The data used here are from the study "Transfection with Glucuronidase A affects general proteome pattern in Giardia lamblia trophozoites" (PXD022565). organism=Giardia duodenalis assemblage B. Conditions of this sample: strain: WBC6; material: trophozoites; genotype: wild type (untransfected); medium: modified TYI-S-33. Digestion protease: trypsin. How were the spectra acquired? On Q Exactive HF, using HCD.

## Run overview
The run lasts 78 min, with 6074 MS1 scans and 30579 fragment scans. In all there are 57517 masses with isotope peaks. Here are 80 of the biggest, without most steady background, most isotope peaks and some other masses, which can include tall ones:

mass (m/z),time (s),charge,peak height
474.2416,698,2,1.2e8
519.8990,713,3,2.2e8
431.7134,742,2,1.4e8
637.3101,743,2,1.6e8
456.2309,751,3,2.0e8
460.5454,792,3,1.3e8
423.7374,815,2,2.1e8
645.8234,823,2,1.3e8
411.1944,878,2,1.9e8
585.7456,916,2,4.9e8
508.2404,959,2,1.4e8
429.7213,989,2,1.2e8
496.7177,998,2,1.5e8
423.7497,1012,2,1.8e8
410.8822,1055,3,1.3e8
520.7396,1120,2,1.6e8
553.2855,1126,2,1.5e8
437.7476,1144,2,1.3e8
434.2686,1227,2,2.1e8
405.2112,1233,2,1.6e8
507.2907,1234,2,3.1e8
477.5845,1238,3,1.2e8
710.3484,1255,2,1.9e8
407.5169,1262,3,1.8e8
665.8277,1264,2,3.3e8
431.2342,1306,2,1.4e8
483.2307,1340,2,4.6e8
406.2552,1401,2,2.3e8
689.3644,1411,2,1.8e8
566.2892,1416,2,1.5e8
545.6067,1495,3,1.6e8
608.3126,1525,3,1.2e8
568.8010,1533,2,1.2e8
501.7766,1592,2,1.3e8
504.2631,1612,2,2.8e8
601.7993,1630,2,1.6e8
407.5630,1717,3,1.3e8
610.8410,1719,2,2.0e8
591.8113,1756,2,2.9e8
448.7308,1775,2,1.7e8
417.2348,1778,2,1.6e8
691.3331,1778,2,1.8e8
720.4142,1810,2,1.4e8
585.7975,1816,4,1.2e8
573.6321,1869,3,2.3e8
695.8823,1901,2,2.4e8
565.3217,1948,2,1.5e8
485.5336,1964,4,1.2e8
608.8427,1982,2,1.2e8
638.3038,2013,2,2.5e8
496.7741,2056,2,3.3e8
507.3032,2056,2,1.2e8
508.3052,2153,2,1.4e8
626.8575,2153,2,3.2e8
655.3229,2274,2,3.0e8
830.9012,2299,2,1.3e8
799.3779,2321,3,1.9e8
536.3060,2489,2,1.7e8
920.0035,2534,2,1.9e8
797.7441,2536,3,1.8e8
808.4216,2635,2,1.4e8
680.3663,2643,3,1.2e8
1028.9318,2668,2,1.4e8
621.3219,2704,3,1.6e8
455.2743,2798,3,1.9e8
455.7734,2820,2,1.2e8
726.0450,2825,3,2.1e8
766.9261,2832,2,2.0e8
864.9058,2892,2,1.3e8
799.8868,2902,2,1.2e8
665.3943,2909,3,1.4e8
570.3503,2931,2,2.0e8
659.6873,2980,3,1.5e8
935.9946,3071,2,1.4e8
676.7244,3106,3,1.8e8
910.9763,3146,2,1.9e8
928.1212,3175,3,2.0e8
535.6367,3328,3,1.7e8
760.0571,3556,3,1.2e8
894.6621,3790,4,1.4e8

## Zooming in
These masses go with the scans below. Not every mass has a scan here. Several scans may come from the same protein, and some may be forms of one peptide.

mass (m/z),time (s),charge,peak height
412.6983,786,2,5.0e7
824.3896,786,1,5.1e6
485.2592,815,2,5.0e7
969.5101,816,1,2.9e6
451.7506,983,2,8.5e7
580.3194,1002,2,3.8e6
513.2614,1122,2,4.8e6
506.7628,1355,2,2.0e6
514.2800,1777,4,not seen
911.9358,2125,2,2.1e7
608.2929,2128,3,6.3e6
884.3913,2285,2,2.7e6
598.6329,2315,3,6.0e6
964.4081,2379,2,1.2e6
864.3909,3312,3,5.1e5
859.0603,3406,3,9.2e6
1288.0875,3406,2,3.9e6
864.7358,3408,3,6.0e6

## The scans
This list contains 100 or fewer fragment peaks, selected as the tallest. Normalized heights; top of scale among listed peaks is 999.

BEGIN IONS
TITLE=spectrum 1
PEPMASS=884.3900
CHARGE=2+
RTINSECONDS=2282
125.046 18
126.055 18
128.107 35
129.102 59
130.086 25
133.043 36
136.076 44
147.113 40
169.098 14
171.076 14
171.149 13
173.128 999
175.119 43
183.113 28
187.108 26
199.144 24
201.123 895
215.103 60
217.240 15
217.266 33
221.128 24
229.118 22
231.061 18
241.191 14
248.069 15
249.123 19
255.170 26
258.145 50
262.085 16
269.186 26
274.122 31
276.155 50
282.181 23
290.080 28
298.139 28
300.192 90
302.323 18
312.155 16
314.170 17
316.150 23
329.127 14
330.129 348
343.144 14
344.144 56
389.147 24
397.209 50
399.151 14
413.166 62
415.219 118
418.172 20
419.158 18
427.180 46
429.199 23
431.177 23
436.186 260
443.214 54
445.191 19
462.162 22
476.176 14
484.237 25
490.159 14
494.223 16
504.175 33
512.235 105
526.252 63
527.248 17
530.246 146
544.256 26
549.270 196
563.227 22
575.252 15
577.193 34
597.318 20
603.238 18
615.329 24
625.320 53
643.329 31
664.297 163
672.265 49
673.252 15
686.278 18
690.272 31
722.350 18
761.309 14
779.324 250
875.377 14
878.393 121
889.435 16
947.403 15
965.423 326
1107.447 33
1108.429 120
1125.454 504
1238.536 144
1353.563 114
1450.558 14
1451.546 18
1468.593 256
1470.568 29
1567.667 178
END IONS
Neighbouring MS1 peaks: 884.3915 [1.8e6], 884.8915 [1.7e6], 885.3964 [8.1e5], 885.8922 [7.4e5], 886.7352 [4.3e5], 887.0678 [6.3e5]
Fragment annotation: 147.113 (y1+) | 276.155 (y2+) | 436.186 (y3+) | 549.270 (y4+) | 664.297 (y5+) | 779.324 (y6+) | 878.393 (y7+) | 965.423 (y8+) | 1125.454 (y9+) | 563.227 (y9++) | 1238.536 (y10+) | 1353.563 (y11+) | 1468.593 (y12+) | 1567.667 (y13+) | 201.123 (b2+) | 300.192 (b3+) | 415.219 (b4+) | 530.246 (b5+) | 643.329 (b6+) | 129.102 (y1-H2O+) | 130.086 (y1-NH3+) | 258.145 (y2-H2O+) | 418.172 (y3-H2O+) | 419.158 (y3-NH3+) | 761.309 (y6-H2O+) | 1107.447 (y9-H2O+) | 1108.429 (y9-NH3+) | 183.113 (b2-H2O+) | 282.181 (b3-H2O+) | 397.209 (b4-H2O+) | 512.235 (b5-H2O+) | 625.320 (b6-H2O+) | 173.128 (a2+) | 169.098 (internal SV-H2O) | 171.149 (internal VV-CO) | 187.108 (internal SV) | 199.144 (internal VV) | 215.103 (internal VD) | 229.118 (internal DI) | 231.061 (internal DD) | 248.069 (internal C[Carbamidomethyl]S) | 262.085 (internal C[Carbamidomethyl]E-CO) | 274.122 (internal IC[Carbamidomethyl]) | 290.080 (internal C[Carbamidomethyl]E) | 314.170 (internal VVD) | 330.129 (internal VDD) | 344.144 (internal DDI) | 389.147 (internal DIC[Carbamidomethyl]) | 429.199 (internal VVDD) | 443.214 (internal VDDI) | 462.162 (internal C[Carbamidomethyl]SVD) | 504.175 (internal DDIC[Carbamidomethyl]) | 133.043 (C(cam) immonium)
Candidates, best first: {"TVVDDIC[Carbamidomethyl]SVDDLC[Carbamidomethyl]EK": "99%"}

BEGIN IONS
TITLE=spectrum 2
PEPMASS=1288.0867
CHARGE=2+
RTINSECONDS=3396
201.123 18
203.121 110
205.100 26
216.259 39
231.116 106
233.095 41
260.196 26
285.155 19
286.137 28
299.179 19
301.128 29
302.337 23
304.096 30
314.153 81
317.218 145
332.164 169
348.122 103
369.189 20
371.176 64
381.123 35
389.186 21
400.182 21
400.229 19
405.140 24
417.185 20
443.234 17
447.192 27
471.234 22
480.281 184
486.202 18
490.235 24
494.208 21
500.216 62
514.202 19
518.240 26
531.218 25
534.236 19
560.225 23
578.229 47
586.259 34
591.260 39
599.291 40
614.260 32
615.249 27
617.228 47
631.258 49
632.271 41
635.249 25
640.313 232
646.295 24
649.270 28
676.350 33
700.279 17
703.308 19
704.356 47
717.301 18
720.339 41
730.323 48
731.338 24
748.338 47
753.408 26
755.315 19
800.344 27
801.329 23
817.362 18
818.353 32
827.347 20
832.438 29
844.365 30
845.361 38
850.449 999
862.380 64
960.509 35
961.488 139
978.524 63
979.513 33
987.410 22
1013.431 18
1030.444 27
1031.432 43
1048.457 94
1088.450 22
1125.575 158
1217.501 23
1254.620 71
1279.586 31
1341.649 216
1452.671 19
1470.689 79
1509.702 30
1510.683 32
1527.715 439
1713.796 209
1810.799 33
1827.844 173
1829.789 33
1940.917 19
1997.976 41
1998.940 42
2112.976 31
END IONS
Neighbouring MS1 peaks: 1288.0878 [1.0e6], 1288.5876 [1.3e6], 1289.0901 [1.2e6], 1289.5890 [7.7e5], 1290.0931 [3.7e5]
Fragment annotation: 260.196 (y2+) | 317.218 (y3+) | 480.281 (y4+) | 640.313 (y5+) | 850.449 (y7+) | 1125.575 (y9+) | 1254.620 (y10+) | 1341.649 (y11+) | 1470.689 (y12+) | 1527.715 (y13+) | 1713.796 (y14+) | 1827.844 (y15+) | 1940.917 (y16+) | 2112.976 (y18+) | 231.116 (b2+) | 332.164 (b3+) | 578.229 (b5+) | 635.249 (b6+) | 748.338 (b7+) | 862.380 (b8+) | 1048.457 (b9+) | 961.488 (y8-NH3+) | 1452.671 (y12-H2O+) | 1509.702 (y13-H2O+) | 1510.683 (y13-NH3+) | 1810.799 (y15-NH3+) | 314.153 (b3-H2O+) | 560.225 (b5-H2O+) | 730.323 (b7-H2O+) | 844.365 (b8-H2O+) | 845.361 (b8-NH3+) | 1030.444 (b9-H2O+) | 1031.432 (b9-NH3+) | 1088.450 (b10-NH3+) | 1217.501 (b11-NH3+) | 203.121 (a2+) | 720.339 (a7+) | 1279.586 (p-NH3++) | 201.123 (internal VT) | 205.100 (internal TM-CO) | 233.095 (internal TM) | 285.155 (internal GLN) | 286.137 (internal DGL) | 301.128 (internal NW) | 304.096 (internal MDG) | 348.122 (internal TMD) | 371.176 (internal PLC[Carbamidomethyl]) | 381.123 (internal C[Carbamidomethyl]YG) | 400.182 (internal DGLN) | 447.192 (internal VTMD) | 471.234 (internal GLNW) | 494.208 (internal LC[Carbamidomethyl]YG) | 534.236 (internal PLC[Carbamidomethyl]Y) | 591.260 (internal PLC[Carbamidomethyl]YG)
Candidates, best first: {"MVTMDGLNWGESEFQPLC[Carbamidomethyl]YGLK": "99%"}

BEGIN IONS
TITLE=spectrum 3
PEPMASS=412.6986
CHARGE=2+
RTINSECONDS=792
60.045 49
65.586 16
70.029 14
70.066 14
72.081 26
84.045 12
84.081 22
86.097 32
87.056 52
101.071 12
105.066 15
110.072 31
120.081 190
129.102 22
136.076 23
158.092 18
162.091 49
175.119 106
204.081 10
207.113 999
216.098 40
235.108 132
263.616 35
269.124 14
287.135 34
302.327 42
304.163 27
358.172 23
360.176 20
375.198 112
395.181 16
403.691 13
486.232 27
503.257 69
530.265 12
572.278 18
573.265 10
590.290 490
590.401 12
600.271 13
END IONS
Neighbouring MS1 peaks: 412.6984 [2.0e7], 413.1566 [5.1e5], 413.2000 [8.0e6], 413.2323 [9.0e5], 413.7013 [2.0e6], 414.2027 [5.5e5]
Fragment annotation: 175.119 (y1+) | 304.163 (y2+) | 375.198 (y3+) | 503.257 (y4+) | 590.290 (y5+) | 235.108 (b2+) | 158.092 (y1-NH3+) | 287.135 (y2-NH3+) | 358.172 (y3-NH3+) | 486.232 (y4-NH3+) | 572.278 (y5-H2O+) | 573.265 (y5-NH3+) | 360.176 (y6-H2O++) | 60.045 (a1+) | 207.113 (a2+) | 403.691 (p-H2O++) | 216.098 (internal SQ) | 84.045 (E-H2O immonium) | 101.071 (Q immonium) | 120.081 (F immonium)
Candidates, best first: {"SFSQAER": "99%"}

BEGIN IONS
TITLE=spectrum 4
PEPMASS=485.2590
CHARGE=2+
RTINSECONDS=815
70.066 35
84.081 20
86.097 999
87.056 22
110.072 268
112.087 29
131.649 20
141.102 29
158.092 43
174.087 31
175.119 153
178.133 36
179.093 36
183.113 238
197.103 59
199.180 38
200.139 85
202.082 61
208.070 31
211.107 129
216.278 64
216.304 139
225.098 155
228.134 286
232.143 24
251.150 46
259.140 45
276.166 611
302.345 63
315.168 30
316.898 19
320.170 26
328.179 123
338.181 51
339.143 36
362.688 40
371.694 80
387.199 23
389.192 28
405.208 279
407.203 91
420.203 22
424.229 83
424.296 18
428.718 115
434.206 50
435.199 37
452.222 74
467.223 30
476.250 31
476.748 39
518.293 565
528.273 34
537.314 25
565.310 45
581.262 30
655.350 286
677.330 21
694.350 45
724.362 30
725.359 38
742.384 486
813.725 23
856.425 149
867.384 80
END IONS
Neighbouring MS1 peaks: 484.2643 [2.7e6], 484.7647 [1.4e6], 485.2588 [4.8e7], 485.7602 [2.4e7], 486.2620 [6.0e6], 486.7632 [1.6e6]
Fragment annotation: 175.119 (y1+) | 276.166 (y2+) | 405.208 (y3+) | 518.293 (y4+) | 655.350 (y5+) | 328.179 (y5++) | 742.384 (y6+) | 371.694 (y6++) | 856.425 (y7+) | 428.718 (y7++) | 228.134 (b2+) | 315.168 (b3+) | 452.222 (b4+) | 565.310 (b5+) | 694.350 (b6+) | 158.092 (y1-NH3+) | 259.140 (y2-NH3+) | 387.199 (y3-H2O+) | 725.359 (y6-NH3+) | 362.688 (y6-H2O++) | 420.203 (y7-NH3++) | 211.107 (b2-NH3+) | 435.199 (b4-NH3+) | 677.330 (b6-NH3+) | 389.192 (b7-H2O++) | 200.139 (a2+) | 424.229 (a4+) | 537.314 (a5+) | 476.250 (p-H2O++) | 476.748 (p-NH3++) | 174.087 (internal NS-CO) | 197.103 (internal SH-CO) | 202.082 (internal NS) | 225.098 (internal SH) | 251.150 (internal HL) | 320.170 (internal SHL-H2O) | 338.181 (internal SHL) | 339.143 (internal NSH) | 467.223 (internal SHLE) | 86.097 (L/I immonium) | 87.056 (N immonium) | 110.072 (H immonium) | 112.087 (R-NH3 immonium)
Candidates, best first: {"LNSHLETR": "99%"}

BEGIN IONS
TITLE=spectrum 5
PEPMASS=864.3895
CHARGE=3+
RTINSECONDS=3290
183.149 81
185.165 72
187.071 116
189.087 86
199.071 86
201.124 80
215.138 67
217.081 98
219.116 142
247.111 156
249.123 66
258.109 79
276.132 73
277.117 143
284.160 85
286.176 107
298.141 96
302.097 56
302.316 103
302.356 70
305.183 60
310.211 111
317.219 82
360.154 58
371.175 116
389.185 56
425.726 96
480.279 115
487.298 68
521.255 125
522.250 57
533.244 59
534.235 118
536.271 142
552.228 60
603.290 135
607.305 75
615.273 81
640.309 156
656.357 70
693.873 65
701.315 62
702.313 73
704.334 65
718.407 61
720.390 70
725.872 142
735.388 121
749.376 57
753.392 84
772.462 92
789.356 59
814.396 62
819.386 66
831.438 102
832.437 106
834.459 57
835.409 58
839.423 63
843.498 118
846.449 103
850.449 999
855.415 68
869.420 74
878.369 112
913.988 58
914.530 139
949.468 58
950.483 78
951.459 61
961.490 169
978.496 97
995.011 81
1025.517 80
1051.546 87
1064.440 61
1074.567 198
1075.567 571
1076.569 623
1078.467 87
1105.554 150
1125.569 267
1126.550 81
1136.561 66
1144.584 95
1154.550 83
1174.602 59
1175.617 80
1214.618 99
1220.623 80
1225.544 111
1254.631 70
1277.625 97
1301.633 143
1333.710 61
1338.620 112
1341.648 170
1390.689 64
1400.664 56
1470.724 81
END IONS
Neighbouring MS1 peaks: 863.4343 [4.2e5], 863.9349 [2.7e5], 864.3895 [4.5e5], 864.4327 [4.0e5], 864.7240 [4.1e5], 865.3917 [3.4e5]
Compared with scan 2, the neutral mass is about 15.99 Da heavier. The peaks in common include scan 2's y3+, y4+, y5+, y7+, y9+, y10+ and y11+. Shifted by that mass: that scan's b2+ to 247.111, b8+ to 878.369, b9+ to 1064.440.
Fragment annotation: 317.219 (y3+) | 480.279 (y4+) | 640.309 (y5+) | 753.392 (y6+) | 850.449 (y7+) | 425.726 (y7++) | 978.496 (y8+) | 1125.569 (y9+) | 1254.631 (y10+) | 1341.648 (y11+) | 247.111 (b2+) | 878.369 (b8+) | 1064.440 (b9+) | 961.490 (y8-NH3+) | 284.160 (b3-CH4SO+) | 219.116 (a2+) | 371.175 (internal PLC[Carbamidomethyl]) | 534.235 (internal PLC[Carbamidomethyl]Y)
Candidates, best first: {"M[Oxidation]VTMDGLNWGESEFQPLC[Carbamidomethyl]YGLK": "90%", "MVTM[Oxidation]DGLNWGESEFQPLC[Carbamidomethyl]YGLK": "10%"}

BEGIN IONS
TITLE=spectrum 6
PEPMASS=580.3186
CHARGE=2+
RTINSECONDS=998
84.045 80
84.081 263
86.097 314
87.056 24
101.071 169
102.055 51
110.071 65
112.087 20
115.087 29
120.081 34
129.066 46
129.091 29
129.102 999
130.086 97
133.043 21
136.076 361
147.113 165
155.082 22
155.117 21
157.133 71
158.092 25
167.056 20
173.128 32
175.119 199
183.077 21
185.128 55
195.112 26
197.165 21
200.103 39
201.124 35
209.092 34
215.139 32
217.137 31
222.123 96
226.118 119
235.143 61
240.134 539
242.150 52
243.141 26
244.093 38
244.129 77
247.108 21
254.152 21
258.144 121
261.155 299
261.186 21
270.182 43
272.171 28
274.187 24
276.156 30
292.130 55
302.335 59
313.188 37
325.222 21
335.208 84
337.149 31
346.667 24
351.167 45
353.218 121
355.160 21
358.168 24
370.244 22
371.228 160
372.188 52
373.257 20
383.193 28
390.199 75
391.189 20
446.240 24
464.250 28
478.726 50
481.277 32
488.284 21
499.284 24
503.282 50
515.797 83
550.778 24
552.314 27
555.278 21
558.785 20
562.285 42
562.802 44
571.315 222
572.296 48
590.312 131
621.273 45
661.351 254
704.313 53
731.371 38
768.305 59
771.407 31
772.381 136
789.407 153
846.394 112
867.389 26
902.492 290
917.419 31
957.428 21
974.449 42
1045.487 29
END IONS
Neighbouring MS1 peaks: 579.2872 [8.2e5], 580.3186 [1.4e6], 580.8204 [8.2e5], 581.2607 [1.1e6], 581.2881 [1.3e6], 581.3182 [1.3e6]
Fragment annotation: 147.113 (y1+) | 261.155 (y2+) | 390.199 (y3+) | 503.282 (y4+) | 590.312 (y5+) | 661.351 (y6+) | 789.407 (y7+) | 902.492 (y8+) | 515.797 (y9++) | 258.144 (b2+) | 371.228 (b3+) | 499.284 (b4+) | 129.102 (y1-H2O+) | 130.086 (y1-NH3+) | 244.129 (y2-NH3+) | 372.188 (y3-H2O+) | 772.381 (y7-NH3+) | 240.134 (b2-H2O+) | 353.218 (b3-H2O+) | 481.277 (b4-H2O+) | 552.314 (b5-H2O+) | 102.055 (a1+) | 571.315 (p-H2O++) | 173.128 (internal SL-CO) | 200.103 (internal QA) | 201.124 (internal SL) | 242.150 (internal LQ) | 244.093 (internal EN) | 313.188 (internal LQA) | 370.244 (internal KLQ) | 84.045 (E-H2O immonium) | 84.081 (K-NH3 immonium) | 86.097 (L/I immonium) | 87.056 (N immonium) | 101.071 (Q immonium)
Candidates, best first: {"EKLQASLENK": "99%"}

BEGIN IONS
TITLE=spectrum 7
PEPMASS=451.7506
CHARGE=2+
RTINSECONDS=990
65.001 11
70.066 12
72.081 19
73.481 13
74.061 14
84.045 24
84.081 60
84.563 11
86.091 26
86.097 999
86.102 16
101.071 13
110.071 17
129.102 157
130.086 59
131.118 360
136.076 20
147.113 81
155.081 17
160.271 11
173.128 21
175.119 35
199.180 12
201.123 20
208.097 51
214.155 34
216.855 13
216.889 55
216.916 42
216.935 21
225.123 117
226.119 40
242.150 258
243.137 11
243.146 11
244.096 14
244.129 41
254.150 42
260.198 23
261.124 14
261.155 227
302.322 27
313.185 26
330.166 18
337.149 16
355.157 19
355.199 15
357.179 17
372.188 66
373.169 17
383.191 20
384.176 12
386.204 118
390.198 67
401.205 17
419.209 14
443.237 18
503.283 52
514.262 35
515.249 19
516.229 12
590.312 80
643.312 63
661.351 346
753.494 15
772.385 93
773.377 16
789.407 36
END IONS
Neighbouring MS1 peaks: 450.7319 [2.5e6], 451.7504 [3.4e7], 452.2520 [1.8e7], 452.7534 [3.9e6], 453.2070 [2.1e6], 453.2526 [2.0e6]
Against scan 6, this peptide measures about 257.14 Da lighter. Shared peaks include scan 6's y1+, y2+, y3+, y4+, y5+, y6+ and y7+. Shifted by that mass: scan 6's b4+ to 242.150 (b2+ here).
Fragment annotation: 147.113 (y1+) | 261.155 (y2+) | 390.198 (y3+) | 503.283 (y4+) | 590.312 (y5+) | 661.351 (y6+) | 789.407 (y7+) | 242.150 (b2+) | 313.185 (b3+) | 129.102 (y1-H2O+) | 130.086 (y1-NH3+) | 243.146 (y2-H2O+) | 244.129 (y2-NH3+) | 372.188 (y3-H2O+) | 373.169 (y3-NH3+) | 243.137 (y4-H2O++) | 772.385 (y7-NH3+) | 386.204 (y7-H2O++) | 225.123 (b2-NH3+) | 383.191 (b4-NH3+) | 214.155 (a2+) | 443.237 (p-NH3++) | 173.128 (internal SL-CO) | 201.123 (internal SL) | 330.166 (internal SLE) | 357.179 (internal LEN) | 401.205 (internal ASLE) | 84.045 (E-H2O immonium) | 84.081 (K-NH3 immonium) | 86.097 (L/I immonium) | 101.071 (Q immonium)
Candidates, best first: {"LQASLENK": "99%"}

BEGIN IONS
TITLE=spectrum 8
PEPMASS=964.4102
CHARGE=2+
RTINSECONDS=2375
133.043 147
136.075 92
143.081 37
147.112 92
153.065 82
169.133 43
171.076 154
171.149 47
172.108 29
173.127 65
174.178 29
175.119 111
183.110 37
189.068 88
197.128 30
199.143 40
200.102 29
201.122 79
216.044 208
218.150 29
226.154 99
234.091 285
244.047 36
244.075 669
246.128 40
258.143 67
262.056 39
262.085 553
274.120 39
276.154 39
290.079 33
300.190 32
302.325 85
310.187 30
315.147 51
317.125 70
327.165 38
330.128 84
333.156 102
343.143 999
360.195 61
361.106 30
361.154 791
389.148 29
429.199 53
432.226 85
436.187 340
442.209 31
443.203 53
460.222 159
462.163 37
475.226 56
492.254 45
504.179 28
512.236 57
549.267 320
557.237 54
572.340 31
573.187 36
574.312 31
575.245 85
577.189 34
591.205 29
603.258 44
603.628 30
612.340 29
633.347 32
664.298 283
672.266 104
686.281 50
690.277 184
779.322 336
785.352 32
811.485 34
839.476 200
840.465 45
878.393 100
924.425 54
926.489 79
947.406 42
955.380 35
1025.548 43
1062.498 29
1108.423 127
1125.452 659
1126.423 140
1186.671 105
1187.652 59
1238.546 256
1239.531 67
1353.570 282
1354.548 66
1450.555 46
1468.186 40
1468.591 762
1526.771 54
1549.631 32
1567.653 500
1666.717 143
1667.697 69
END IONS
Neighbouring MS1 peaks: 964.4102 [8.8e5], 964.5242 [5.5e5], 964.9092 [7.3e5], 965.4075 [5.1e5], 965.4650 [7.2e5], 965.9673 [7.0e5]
Compared with scan 1, this peptide measures about 160.04 Da heavier. Recurring here: that scan's y5+, y6+, y7+, y9+, y10+, y11+, y12+ and y13+. Moved by the same mass: that scan's b2+ to 361.154 (b3+ here), b3+ to 460.222 (b4+ here), b4+ to 575.245 (b5+ here), b5+ to 690.277 (b6+ here).
Fragment annotation: 147.112 (y1+) | 276.154 (y2+) | 436.187 (y3+) | 549.267 (y4+) | 664.298 (y5+) | 779.322 (y6+) | 878.393 (y7+) | 1125.452 (y9+) | 1238.546 (y10+) | 1353.570 (y11+) | 1468.591 (y12+) | 1567.653 (y13+) | 1666.717 (y14+) | 262.085 (b2+) | 361.154 (b3+) | 460.222 (b4+) | 575.245 (b5+) | 690.277 (b6+) | 258.143 (y2-H2O+) | 947.406 (y8-H2O+) | 1108.423 (y9-NH3+) | 1549.631 (y13-H2O+) | 244.075 (b2-H2O+) | 343.143 (b3-H2O+) | 442.209 (b4-H2O+) | 557.237 (b5-H2O+) | 672.266 (b6-H2O+) | 785.352 (b7-H2O+) | 133.043 (a1+) | 234.091 (a2+) | 333.156 (a3+) | 432.226 (a4+) | 171.149 (internal VV-CO) | 173.127 (internal TV-CO) | 199.143 (internal VV) | 201.122 (internal TV) | 246.128 (internal IC[Carbamidomethyl]-CO) | 274.120 (internal IC[Carbamidomethyl]) | 290.079 (internal C[Carbamidomethyl]E) | 300.190 (internal TVV) | 330.128 (internal VDD) | 389.148 (internal DIC[Carbamidomethyl]) | 429.199 (internal VVDD) | 462.163 (internal C[Carbamidomethyl]SVD) | 504.179 (internal DDIC[Carbamidomethyl])
Candidates, best first: {"C[Carbamidomethyl]TVVDDIC[Carbamidomethyl]SVDDLC[Carbamidomethyl]EK": "99%"}

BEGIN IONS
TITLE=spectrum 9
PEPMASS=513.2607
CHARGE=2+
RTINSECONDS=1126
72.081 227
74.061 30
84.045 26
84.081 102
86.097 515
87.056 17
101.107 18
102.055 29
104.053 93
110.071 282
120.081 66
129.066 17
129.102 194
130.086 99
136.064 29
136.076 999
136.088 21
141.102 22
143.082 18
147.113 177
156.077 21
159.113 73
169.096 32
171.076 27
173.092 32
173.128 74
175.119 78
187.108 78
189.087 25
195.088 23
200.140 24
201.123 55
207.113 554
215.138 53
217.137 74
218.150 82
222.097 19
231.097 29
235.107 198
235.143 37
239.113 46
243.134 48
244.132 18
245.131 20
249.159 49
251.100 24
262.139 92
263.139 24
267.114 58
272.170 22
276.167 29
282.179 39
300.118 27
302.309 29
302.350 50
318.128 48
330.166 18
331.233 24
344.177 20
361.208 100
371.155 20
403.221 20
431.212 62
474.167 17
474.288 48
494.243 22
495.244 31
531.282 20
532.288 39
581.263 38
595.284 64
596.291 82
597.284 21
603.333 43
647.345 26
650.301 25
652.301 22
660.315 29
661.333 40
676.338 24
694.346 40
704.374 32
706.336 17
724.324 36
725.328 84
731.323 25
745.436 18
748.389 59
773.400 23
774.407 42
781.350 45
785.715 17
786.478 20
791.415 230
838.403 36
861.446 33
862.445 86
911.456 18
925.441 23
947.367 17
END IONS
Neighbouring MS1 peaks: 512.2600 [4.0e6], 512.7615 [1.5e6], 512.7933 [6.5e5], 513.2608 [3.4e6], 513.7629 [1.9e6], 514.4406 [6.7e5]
Fragment annotation: 147.113 (y1+) | 262.139 (y2+) | 361.208 (y3+) | 474.288 (y4+) | 603.333 (y5+) | 704.374 (y6+) | 791.415 (y7+) | 862.445 (y8+) | 235.107 (b2+) | 129.102 (y1-H2O+) | 130.086 (y1-NH3+) | 244.132 (y2-H2O+) | 344.177 (y3-NH3+) | 773.400 (y7-H2O+) | 207.113 (a2+) | 171.076 (internal ST-H2O) | 189.087 (internal ST) | 215.138 (internal EI-CO) | 231.097 (internal TE) | 243.134 (internal EI) | 300.118 (internal STE-H2O) | 318.128 (internal STE) | 431.212 (internal STEI) | 72.081 (V immonium) | 74.061 (T immonium) | 84.045 (E-H2O immonium) | 84.081 (K-NH3 immonium) | 86.097 (L/I immonium) | 101.107 (K immonium) | 102.055 (E immonium) | 136.076 (Y immonium)
Candidates, best first: {"YASTEIVDK": "99%"}

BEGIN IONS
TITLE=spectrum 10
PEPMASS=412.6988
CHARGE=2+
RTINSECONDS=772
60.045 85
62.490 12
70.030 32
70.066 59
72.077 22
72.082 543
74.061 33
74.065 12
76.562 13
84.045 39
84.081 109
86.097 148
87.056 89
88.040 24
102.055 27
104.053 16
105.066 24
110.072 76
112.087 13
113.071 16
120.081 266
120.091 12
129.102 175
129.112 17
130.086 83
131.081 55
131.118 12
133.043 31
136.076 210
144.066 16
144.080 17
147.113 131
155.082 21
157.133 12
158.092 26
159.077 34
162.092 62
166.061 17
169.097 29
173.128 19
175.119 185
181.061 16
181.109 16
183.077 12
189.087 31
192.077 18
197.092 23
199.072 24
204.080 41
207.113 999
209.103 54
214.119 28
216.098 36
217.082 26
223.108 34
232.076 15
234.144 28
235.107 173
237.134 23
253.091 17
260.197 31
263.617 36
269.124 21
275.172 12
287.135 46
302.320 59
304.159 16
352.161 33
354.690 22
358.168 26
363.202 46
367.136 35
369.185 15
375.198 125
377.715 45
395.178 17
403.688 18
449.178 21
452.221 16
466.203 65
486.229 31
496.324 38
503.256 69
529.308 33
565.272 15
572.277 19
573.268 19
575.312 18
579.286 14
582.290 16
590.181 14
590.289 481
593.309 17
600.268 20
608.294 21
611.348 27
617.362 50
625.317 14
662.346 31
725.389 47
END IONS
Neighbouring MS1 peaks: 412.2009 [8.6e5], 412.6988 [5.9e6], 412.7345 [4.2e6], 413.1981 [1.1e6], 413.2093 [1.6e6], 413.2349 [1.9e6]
Same precursor as scan 3 and at about the same time. Recurring here: that scan's b2+, y1+, y2+, y3+, y4+ and y5+.
Fragment annotation: 175.119 (y1+) | 304.159 (y2+) | 375.198 (y3+) | 503.256 (y4+) | 590.289 (y5+) | 369.185 (y6++) | 235.107 (b2+) | 158.092 (y1-NH3+) | 287.135 (y2-NH3+) | 358.168 (y3-NH3+) | 486.229 (y4-NH3+) | 572.277 (y5-H2O+) | 60.045 (a1+) | 207.113 (a2+) | 403.688 (p-H2O++) | 216.098 (internal SQ) | 84.045 (E-H2O immonium) | 102.055 (E immonium) | 112.087 (R-NH3 immonium) | 120.081 (F immonium) | 129.112 (R immonium)
Candidates, best first: {"SFSQAER": "99%"}
Further peaks fit a co-eluting peptide: VNDHVIK, charge 2, m/z 412.73; its peaks: 147.113 (y1+) | 214.119 (b2+) | 260.197 (y2+) | 466.203 (b4+) | 496.324 (y4+) | 565.272 (b5+) | 611.348 (y5+) | 725.389 (y6+)

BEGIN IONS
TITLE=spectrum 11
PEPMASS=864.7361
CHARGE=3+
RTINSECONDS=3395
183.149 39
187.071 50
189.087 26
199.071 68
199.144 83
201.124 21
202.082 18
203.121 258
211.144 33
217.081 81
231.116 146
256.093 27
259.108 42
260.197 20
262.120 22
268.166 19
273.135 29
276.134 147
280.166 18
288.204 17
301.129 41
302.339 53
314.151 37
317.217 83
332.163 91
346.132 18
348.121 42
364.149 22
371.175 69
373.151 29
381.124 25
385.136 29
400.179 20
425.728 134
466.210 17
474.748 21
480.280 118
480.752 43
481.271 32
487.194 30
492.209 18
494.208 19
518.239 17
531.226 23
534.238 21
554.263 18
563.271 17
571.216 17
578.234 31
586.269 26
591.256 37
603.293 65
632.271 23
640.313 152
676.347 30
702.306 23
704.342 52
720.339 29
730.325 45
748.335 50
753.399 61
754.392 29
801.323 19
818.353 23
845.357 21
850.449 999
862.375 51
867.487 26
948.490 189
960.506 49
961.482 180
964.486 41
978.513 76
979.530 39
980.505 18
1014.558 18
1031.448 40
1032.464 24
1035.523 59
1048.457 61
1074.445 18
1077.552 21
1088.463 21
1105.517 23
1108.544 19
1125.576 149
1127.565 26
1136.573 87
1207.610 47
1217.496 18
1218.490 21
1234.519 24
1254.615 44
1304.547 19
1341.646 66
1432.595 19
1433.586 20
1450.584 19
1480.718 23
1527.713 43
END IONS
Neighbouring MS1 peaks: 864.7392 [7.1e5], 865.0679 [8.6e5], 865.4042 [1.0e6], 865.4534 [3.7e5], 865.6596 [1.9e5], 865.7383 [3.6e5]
Fragment annotation: 260.197 (y2+) | 317.217 (y3+) | 480.280 (y4+) | 640.313 (y5+) | 753.399 (y6+) | 850.449 (y7+) | 425.728 (y7++) | 978.513 (y8+) | 1125.576 (y9+) | 1254.615 (y10+) | 1341.646 (y11+) | 1527.713 (y13+) | 231.116 (b2+) | 332.163 (b3+) | 578.234 (b5+) | 748.335 (b7+) | 862.375 (b8+) | 961.482 (y8-NH3+) | 1108.544 (y9-NH3+) | 314.151 (b3-H2O+) | 730.325 (b7-H2O+) | 845.357 (b8-NH3+) | 203.121 (a2+) | 720.339 (a7+) | 183.149 (internal PL-CO) | 187.071 (internal GE) | 189.087 (internal ES-CO) | 199.071 (internal ES-H2O) | 201.124 (internal VT) | 211.144 (internal PL) | 217.081 (internal ES) | 276.134 (internal FQ) | 348.121 (internal TMD) | 364.149 (internal SEF) | 371.175 (internal PLC[Carbamidomethyl]) | 381.124 (internal C[Carbamidomethyl]YG) | 400.179 (internal DGLN) | 492.209 (internal SEFQ) | 494.208 (internal LC[Carbamidomethyl]YG) | 534.238 (internal PLC[Carbamidomethyl]Y) | 591.256 (internal PLC[Carbamidomethyl]YG) | 704.342 (internal PLC[Carbamidomethyl]YGL)
Candidates, best first: {"MVTMDGLNW[Oxidation]GESEFQPLC[Carbamidomethyl]YGLK picked at isotope +1": "90%"}

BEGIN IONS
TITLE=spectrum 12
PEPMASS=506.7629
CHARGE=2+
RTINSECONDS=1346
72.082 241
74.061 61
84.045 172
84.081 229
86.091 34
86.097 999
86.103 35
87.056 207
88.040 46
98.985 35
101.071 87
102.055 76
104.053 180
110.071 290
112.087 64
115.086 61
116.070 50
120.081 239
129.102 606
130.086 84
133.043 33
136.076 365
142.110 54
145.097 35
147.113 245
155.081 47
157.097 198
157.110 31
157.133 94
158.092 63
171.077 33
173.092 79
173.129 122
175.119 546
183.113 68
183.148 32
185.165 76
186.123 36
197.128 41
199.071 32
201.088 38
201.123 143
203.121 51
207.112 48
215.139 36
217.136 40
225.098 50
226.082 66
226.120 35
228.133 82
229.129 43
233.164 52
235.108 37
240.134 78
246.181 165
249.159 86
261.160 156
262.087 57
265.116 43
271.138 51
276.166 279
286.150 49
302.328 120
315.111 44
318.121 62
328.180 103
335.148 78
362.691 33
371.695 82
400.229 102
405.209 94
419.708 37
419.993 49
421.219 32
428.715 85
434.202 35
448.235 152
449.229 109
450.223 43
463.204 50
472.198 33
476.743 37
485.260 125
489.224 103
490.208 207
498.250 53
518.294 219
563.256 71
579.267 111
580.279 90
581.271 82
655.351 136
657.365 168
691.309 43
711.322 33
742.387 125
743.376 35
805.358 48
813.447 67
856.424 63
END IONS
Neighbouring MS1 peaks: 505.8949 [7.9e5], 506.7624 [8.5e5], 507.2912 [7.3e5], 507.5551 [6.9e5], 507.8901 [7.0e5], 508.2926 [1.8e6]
Relative to scan 4, this peptide measures about 43.01 Da heavier. The peaks in common include that scan's y3+, y4+, y5+, y5++, y6+, y6++, y7+ and y7++. Moved by the same mass: that scan's b2+ to 271.138.
Fragment annotation: 175.119 (y1+) | 276.166 (y2+) | 405.209 (y3+) | 518.294 (y4+) | 655.351 (y5+) | 328.180 (y5++) | 742.387 (y6+) | 371.695 (y6++) | 856.424 (y7+) | 428.715 (y7++) | 157.097 (b1+) | 271.138 (b2+) | 419.708 (b7++) | 158.092 (y1-NH3+) | 362.691 (y6-H2O++) | 129.102 (a1+) | 498.250 (p-NH3++) | 74.061 (T immonium) | 84.045 (E-H2O immonium) | 86.097 (L/I immonium) | 87.056 (N immonium) | 102.055 (E immonium) | 110.071 (H immonium) | 112.087 (R-NH3 immonium)
Candidates, best first: {"[Carbamyl]-LNSHLETR": "90%"}

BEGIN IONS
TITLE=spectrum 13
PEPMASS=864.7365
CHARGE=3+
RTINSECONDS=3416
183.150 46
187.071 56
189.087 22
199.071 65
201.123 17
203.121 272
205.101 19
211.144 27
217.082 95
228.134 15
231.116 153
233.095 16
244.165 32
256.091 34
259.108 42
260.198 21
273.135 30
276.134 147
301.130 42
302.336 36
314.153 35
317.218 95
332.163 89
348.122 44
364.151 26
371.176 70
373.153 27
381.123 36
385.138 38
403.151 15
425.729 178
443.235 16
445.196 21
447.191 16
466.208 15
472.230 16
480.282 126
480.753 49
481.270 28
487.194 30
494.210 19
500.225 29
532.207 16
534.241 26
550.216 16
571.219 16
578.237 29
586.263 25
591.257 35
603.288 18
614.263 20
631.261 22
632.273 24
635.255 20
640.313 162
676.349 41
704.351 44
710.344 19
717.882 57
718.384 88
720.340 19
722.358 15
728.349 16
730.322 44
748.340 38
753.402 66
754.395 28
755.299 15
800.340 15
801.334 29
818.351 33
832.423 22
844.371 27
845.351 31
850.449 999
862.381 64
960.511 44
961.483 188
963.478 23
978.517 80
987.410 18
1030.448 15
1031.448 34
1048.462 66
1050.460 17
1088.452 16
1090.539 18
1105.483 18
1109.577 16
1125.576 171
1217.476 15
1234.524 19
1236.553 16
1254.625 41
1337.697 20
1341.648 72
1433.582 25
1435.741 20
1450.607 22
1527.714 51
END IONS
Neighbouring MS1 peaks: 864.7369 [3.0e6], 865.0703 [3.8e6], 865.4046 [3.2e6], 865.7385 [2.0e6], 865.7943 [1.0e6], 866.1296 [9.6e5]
Fragment annotation: 260.198 (y2+) | 317.218 (y3+) | 480.282 (y4+) | 640.313 (y5+) | 753.402 (y6+) | 850.449 (y7+) | 425.729 (y7++) | 978.517 (y8+) | 1125.576 (y9+) | 1254.625 (y10+) | 1341.648 (y11+) | 1527.714 (y13+) | 231.116 (b2+) | 332.163 (b3+) | 578.237 (b5+) | 635.255 (b6+) | 748.340 (b7+) | 862.381 (b8+) | 961.483 (y8-NH3+) | 314.153 (b3-H2O+) | 445.196 (b4-H2O+) | 730.322 (b7-H2O+) | 844.371 (b8-H2O+) | 845.351 (b8-NH3+) | 203.121 (a2+) | 720.340 (a7+) | 183.150 (internal PL-CO) | 187.071 (internal GE) | 189.087 (internal ES-CO) | 199.071 (internal ES-H2O) | 201.123 (internal VT) | 205.101 (internal TM-CO) | 211.144 (internal PL) | 217.082 (internal ES) | 228.134 (internal LN) | 233.095 (internal TM) | 276.134 (internal FQ) | 348.122 (internal TMD) | 364.151 (internal SEF) | 371.176 (internal PLC[Carbamidomethyl]) | 381.123 (internal C[Carbamidomethyl]YG) | 447.191 (internal VTMD) | 494.210 (internal LC[Carbamidomethyl]YG) | 534.241 (internal PLC[Carbamidomethyl]Y) | 591.257 (internal PLC[Carbamidomethyl]YG)
Candidates, best first: {"MVTMDGLNW[Oxidation]GESEFQPLC[Carbamidomethyl]YGLK picked at isotope +1": "90%"}

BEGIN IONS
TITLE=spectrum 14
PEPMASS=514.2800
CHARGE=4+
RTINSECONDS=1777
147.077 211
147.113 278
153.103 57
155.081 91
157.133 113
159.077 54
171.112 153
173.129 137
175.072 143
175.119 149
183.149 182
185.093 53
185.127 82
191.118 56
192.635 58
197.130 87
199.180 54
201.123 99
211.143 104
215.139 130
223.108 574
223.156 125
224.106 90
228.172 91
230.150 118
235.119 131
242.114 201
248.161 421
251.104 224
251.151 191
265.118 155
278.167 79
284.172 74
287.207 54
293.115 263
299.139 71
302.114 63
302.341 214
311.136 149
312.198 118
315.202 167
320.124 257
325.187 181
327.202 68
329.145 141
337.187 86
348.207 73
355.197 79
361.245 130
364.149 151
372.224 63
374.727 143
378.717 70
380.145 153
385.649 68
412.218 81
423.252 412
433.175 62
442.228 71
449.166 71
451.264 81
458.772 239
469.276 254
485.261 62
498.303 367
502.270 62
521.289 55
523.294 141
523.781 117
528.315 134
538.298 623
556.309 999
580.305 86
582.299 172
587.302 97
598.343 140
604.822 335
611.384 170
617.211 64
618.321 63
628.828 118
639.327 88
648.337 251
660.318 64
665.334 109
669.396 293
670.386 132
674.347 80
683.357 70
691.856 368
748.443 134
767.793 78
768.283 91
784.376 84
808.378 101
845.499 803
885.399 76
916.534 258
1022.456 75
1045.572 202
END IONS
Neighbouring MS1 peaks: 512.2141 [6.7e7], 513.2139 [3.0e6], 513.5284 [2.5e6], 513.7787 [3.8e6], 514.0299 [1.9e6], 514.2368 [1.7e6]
Fragment annotation: none made
Candidates, best first: no peptide assigned
Seems to contain ions of: KVSPGSISSYEAPHIHITK, charge 4, m/z 513.53; its peaks: 147.113 (y1+) | 228.172 (b2+) | 248.161 (y2+) | 315.202 (b3+) | 361.245 (y3+) | 469.276 (b5+) | 498.303 (y4+) | 556.309 (b6+) | 611.384 (y5+) | 669.396 (b7+) | 748.443 (y6+) | 845.499 (y7+) | 916.534 (y8+) | 1045.572 (y9+)

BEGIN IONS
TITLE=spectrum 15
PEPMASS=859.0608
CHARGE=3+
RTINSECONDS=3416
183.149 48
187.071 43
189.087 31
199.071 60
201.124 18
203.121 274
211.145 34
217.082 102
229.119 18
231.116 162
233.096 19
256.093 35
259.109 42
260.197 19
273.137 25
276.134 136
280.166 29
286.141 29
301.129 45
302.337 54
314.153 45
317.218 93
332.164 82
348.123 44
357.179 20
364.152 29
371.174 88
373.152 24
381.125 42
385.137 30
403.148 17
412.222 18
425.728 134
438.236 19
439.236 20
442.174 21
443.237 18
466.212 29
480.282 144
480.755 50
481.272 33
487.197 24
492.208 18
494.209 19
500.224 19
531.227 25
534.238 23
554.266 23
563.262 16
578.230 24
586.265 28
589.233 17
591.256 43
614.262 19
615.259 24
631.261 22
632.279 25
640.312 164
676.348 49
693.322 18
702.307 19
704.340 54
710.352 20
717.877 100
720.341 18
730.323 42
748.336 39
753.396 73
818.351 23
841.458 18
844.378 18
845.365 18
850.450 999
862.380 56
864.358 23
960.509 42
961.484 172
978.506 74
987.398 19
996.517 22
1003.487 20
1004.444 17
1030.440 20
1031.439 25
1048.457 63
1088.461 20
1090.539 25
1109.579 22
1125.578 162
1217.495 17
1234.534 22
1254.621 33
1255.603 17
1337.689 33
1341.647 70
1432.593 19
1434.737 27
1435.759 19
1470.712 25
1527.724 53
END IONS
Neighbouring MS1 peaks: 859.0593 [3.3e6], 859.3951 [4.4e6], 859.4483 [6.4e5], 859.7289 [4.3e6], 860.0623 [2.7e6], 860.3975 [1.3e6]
Same neutral mass as scan 2, in a different charge state and at about the same time. Recurring here: that scan's y3+, y4+, y5+, y7+, y9+, y10+, y11+ and y13+.
Fragment annotation: 260.197 (y2+) | 317.218 (y3+) | 480.282 (y4+) | 640.312 (y5+) | 753.396 (y6+) | 850.450 (y7+) | 425.728 (y7++) | 978.506 (y8+) | 1125.578 (y9+) | 1254.621 (y10+) | 1341.647 (y11+) | 1527.724 (y13+) | 231.116 (b2+) | 332.164 (b3+) | 578.230 (b5+) | 748.336 (b7+) | 862.380 (b8+) | 1048.457 (b9+) | 1234.534 (b11+) | 961.484 (y8-NH3+) | 314.153 (b3-H2O+) | 730.323 (b7-H2O+) | 1030.440 (b9-H2O+) | 1031.439 (b9-NH3+) | 1088.461 (b10-NH3+) | 1217.495 (b11-NH3+) | 1432.593 (b13-H2O+) | 203.121 (a2+) | 720.341 (a7+) | 183.149 (internal PL-CO) | 187.071 (internal GE) | 189.087 (internal ES-CO) | 199.071 (internal ES-H2O) | 201.124 (internal VT) | 211.145 (internal PL) | 217.082 (internal ES) | 233.096 (internal TM) | 273.137 (internal NW-CO) | 276.134 (internal FQ) | 286.141 (internal DGL) | 301.129 (internal NW) | 348.123 (internal TMD) | 364.152 (internal SEF) | 371.174 (internal PLC[Carbamidomethyl]) | 373.152 (internal WGE) | 381.125 (internal C[Carbamidomethyl]YG) | 403.148 (internal GESE) | 487.197 (internal NWGE) | 492.208 (internal SEFQ) | 494.209 (internal LC[Carbamidomethyl]YG) | 534.238 (internal PLC[Carbamidomethyl]Y) | 591.256 (internal PLC[Carbamidomethyl]YG) | 704.340 (internal PLC[Carbamidomethyl]YGL)
Candidates, best first: {"MVTMDGLNWGESEFQPLC[Carbamidomethyl]YGLK": "99%"}

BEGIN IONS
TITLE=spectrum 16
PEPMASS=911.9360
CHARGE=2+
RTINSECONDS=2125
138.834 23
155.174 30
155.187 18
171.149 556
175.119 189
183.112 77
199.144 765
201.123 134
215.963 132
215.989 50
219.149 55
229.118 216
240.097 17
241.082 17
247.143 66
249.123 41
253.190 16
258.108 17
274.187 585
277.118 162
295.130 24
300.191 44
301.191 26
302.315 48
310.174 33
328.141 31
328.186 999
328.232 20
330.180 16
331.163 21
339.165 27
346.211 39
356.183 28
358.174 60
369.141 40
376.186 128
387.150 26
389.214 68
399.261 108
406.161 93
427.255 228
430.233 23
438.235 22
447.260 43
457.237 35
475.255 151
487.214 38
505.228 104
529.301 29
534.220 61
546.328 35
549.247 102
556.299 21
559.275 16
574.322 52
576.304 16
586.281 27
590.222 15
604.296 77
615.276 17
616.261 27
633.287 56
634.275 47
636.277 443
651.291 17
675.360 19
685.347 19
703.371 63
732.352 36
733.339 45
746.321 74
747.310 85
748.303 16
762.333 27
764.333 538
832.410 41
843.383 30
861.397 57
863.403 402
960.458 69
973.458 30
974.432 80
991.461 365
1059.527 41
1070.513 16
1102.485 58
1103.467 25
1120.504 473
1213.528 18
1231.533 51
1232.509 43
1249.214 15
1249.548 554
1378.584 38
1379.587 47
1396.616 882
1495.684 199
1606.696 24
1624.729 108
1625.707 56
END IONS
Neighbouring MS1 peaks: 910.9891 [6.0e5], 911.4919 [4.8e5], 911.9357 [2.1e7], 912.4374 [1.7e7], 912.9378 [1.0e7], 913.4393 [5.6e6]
Fragment annotation: 175.119 (y1+) | 274.187 (y2+) | 389.214 (y3+) | 549.247 (y4+) | 636.277 (y5+) | 764.333 (y6+) | 863.403 (y7+) | 991.461 (y8+) | 1120.504 (y9+) | 1249.548 (y10+) | 1396.616 (y11+) | 1495.684 (y12+) | 1624.729 (y13+) | 199.144 (b2+) | 328.186 (b3+) | 427.255 (b4+) | 574.322 (b5+) | 703.371 (b6+) | 832.410 (b7+) | 960.458 (b8+) | 1059.527 (b9+) | 746.321 (y6-H2O+) | 747.310 (y6-NH3+) | 973.458 (y8-H2O+) | 974.432 (y8-NH3+) | 1102.485 (y9-H2O+) | 1231.533 (y10-H2O+) | 1232.509 (y10-NH3+) | 1379.587 (y11-NH3+) | 310.174 (b3-H2O+) | 171.149 (a2+) | 300.191 (a3+) | 399.261 (a4+) | 546.328 (a5+) | 201.123 (internal VE-CO) | 219.149 (internal VF-CO) | 229.118 (internal VE) | 240.097 (internal EQ-H2O) | 247.143 (internal VF) | 249.123 (internal FE-CO) | 258.108 (internal EQ) | 277.118 (internal FE) | 358.174 (internal EVF-H2O) | 369.141 (internal EEQ-H2O) | 376.186 (internal EVF) | 387.150 (internal EEQ) | 406.161 (internal FEE) | 475.255 (internal VEVF) | 505.228 (internal EVFE) | 534.220 (internal FEEQ)
Candidates, best first: {"VVEVFEEQVQSC[Carbamidomethyl]DVR": "99%"}

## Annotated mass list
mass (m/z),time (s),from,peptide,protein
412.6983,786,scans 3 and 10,SFSQAER,Elongation factor 1 beta/ guanine nucleotide exchange domain protein/ translation elongation factor (A0A132NPA1)
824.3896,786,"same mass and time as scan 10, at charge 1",SFSQAER,Elongation factor 1 beta/ guanine nucleotide exchange domain protein/ translation elongation factor (A0A132NPA1)
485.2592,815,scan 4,LNSHLETR,Elongation factor 1 beta/ guanine nucleotide exchange domain protein/ translation elongation factor (A0A132NPA1)
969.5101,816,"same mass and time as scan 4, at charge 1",LNSHLETR,Elongation factor 1 beta/ guanine nucleotide exchange domain protein/ translation elongation factor (A0A132NPA1)
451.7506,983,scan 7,LQASLENK,Elongation factor 1 beta/ guanine nucleotide exchange domain protein/ translation elongation factor (A0A132NPA1)
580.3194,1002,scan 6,EKLQASLENK,Elongation factor 1 beta/ guanine nucleotide exchange domain protein/ translation elongation factor (A0A132NPA1)
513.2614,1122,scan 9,YASTEIVDK,-
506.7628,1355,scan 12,[Carbamyl]-LNSHLETR,Elongation factor 1 beta/ guanine nucleotide exchange domain protein/ translation elongation factor (A0A132NPA1)
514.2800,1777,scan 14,unassigned,-
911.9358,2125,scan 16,VVEVFEEQVQSC[Carbamidomethyl]DVR,Elongation factor 1 beta/ guanine nucleotide exchange domain protein/ translation elongation factor (A0A132NPA1)
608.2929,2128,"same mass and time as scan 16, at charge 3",VVEVFEEQVQSC[Carbamidomethyl]DVR,Elongation factor 1 beta/ guanine nucleotide exchange domain protein/ translation elongation factor (A0A132NPA1)
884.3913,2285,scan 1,TVVDDIC[Carbamidomethyl]SVDDLC[Carbamidomethyl]EK,Elongation factor 1 beta/ guanine nucleotide exchange domain protein/ translation elongation factor (A0A132NPA1)
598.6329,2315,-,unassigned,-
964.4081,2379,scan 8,C[Carbamidomethyl]TVVDDIC[Carbamidomethyl]SVDDLC[Carbamidomethyl]EK,Elongation factor 1 beta/ guanine nucleotide exchange domain protein/ translation elongation factor (A0A132NPA1)
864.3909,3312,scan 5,M[Oxidation]VTMDGLNWGESEFQPLC[Carbamidomethyl]YGLK (site uncertain),Elongation factor 1 beta/ guanine nucleotide exchange domain protein/ translation elongation factor (A0A132NPA1)
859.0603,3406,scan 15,MVTMDGLNWGESEFQPLC[Carbamidomethyl]YGLK,Elongation factor 1 beta/ guanine nucleotide exchange domain protein/ translation elongation factor (A0A132NPA1)
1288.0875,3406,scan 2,MVTMDGLNWGESEFQPLC[Carbamidomethyl]YGLK,Elongation factor 1 beta/ guanine nucleotide exchange domain protein/ translation elongation factor (A0A132NPA1)
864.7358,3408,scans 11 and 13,MVTMDGLNW[Oxidation]GESEFQPLC[Carbamidomethyl]YGLK picked at isotope +1,Elongation factor 1 beta/ guanine nucleotide exchange domain protein/ translation elongation factor (A0A132NPA1)

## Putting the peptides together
- Scans 1, 2, 3, 4, 5, 6, 7, 8, 10, 11, 12, 13, 15 and 16: 8 peptides of Elongation factor 1 beta/ guanine nucleotide exchange domain protein/ translation elongation factor (QR46_4195, A0A132NPA1). These scans cover residues 17-24, 64-70, 119-128, 164-185 and 191-221 of its 227 residues.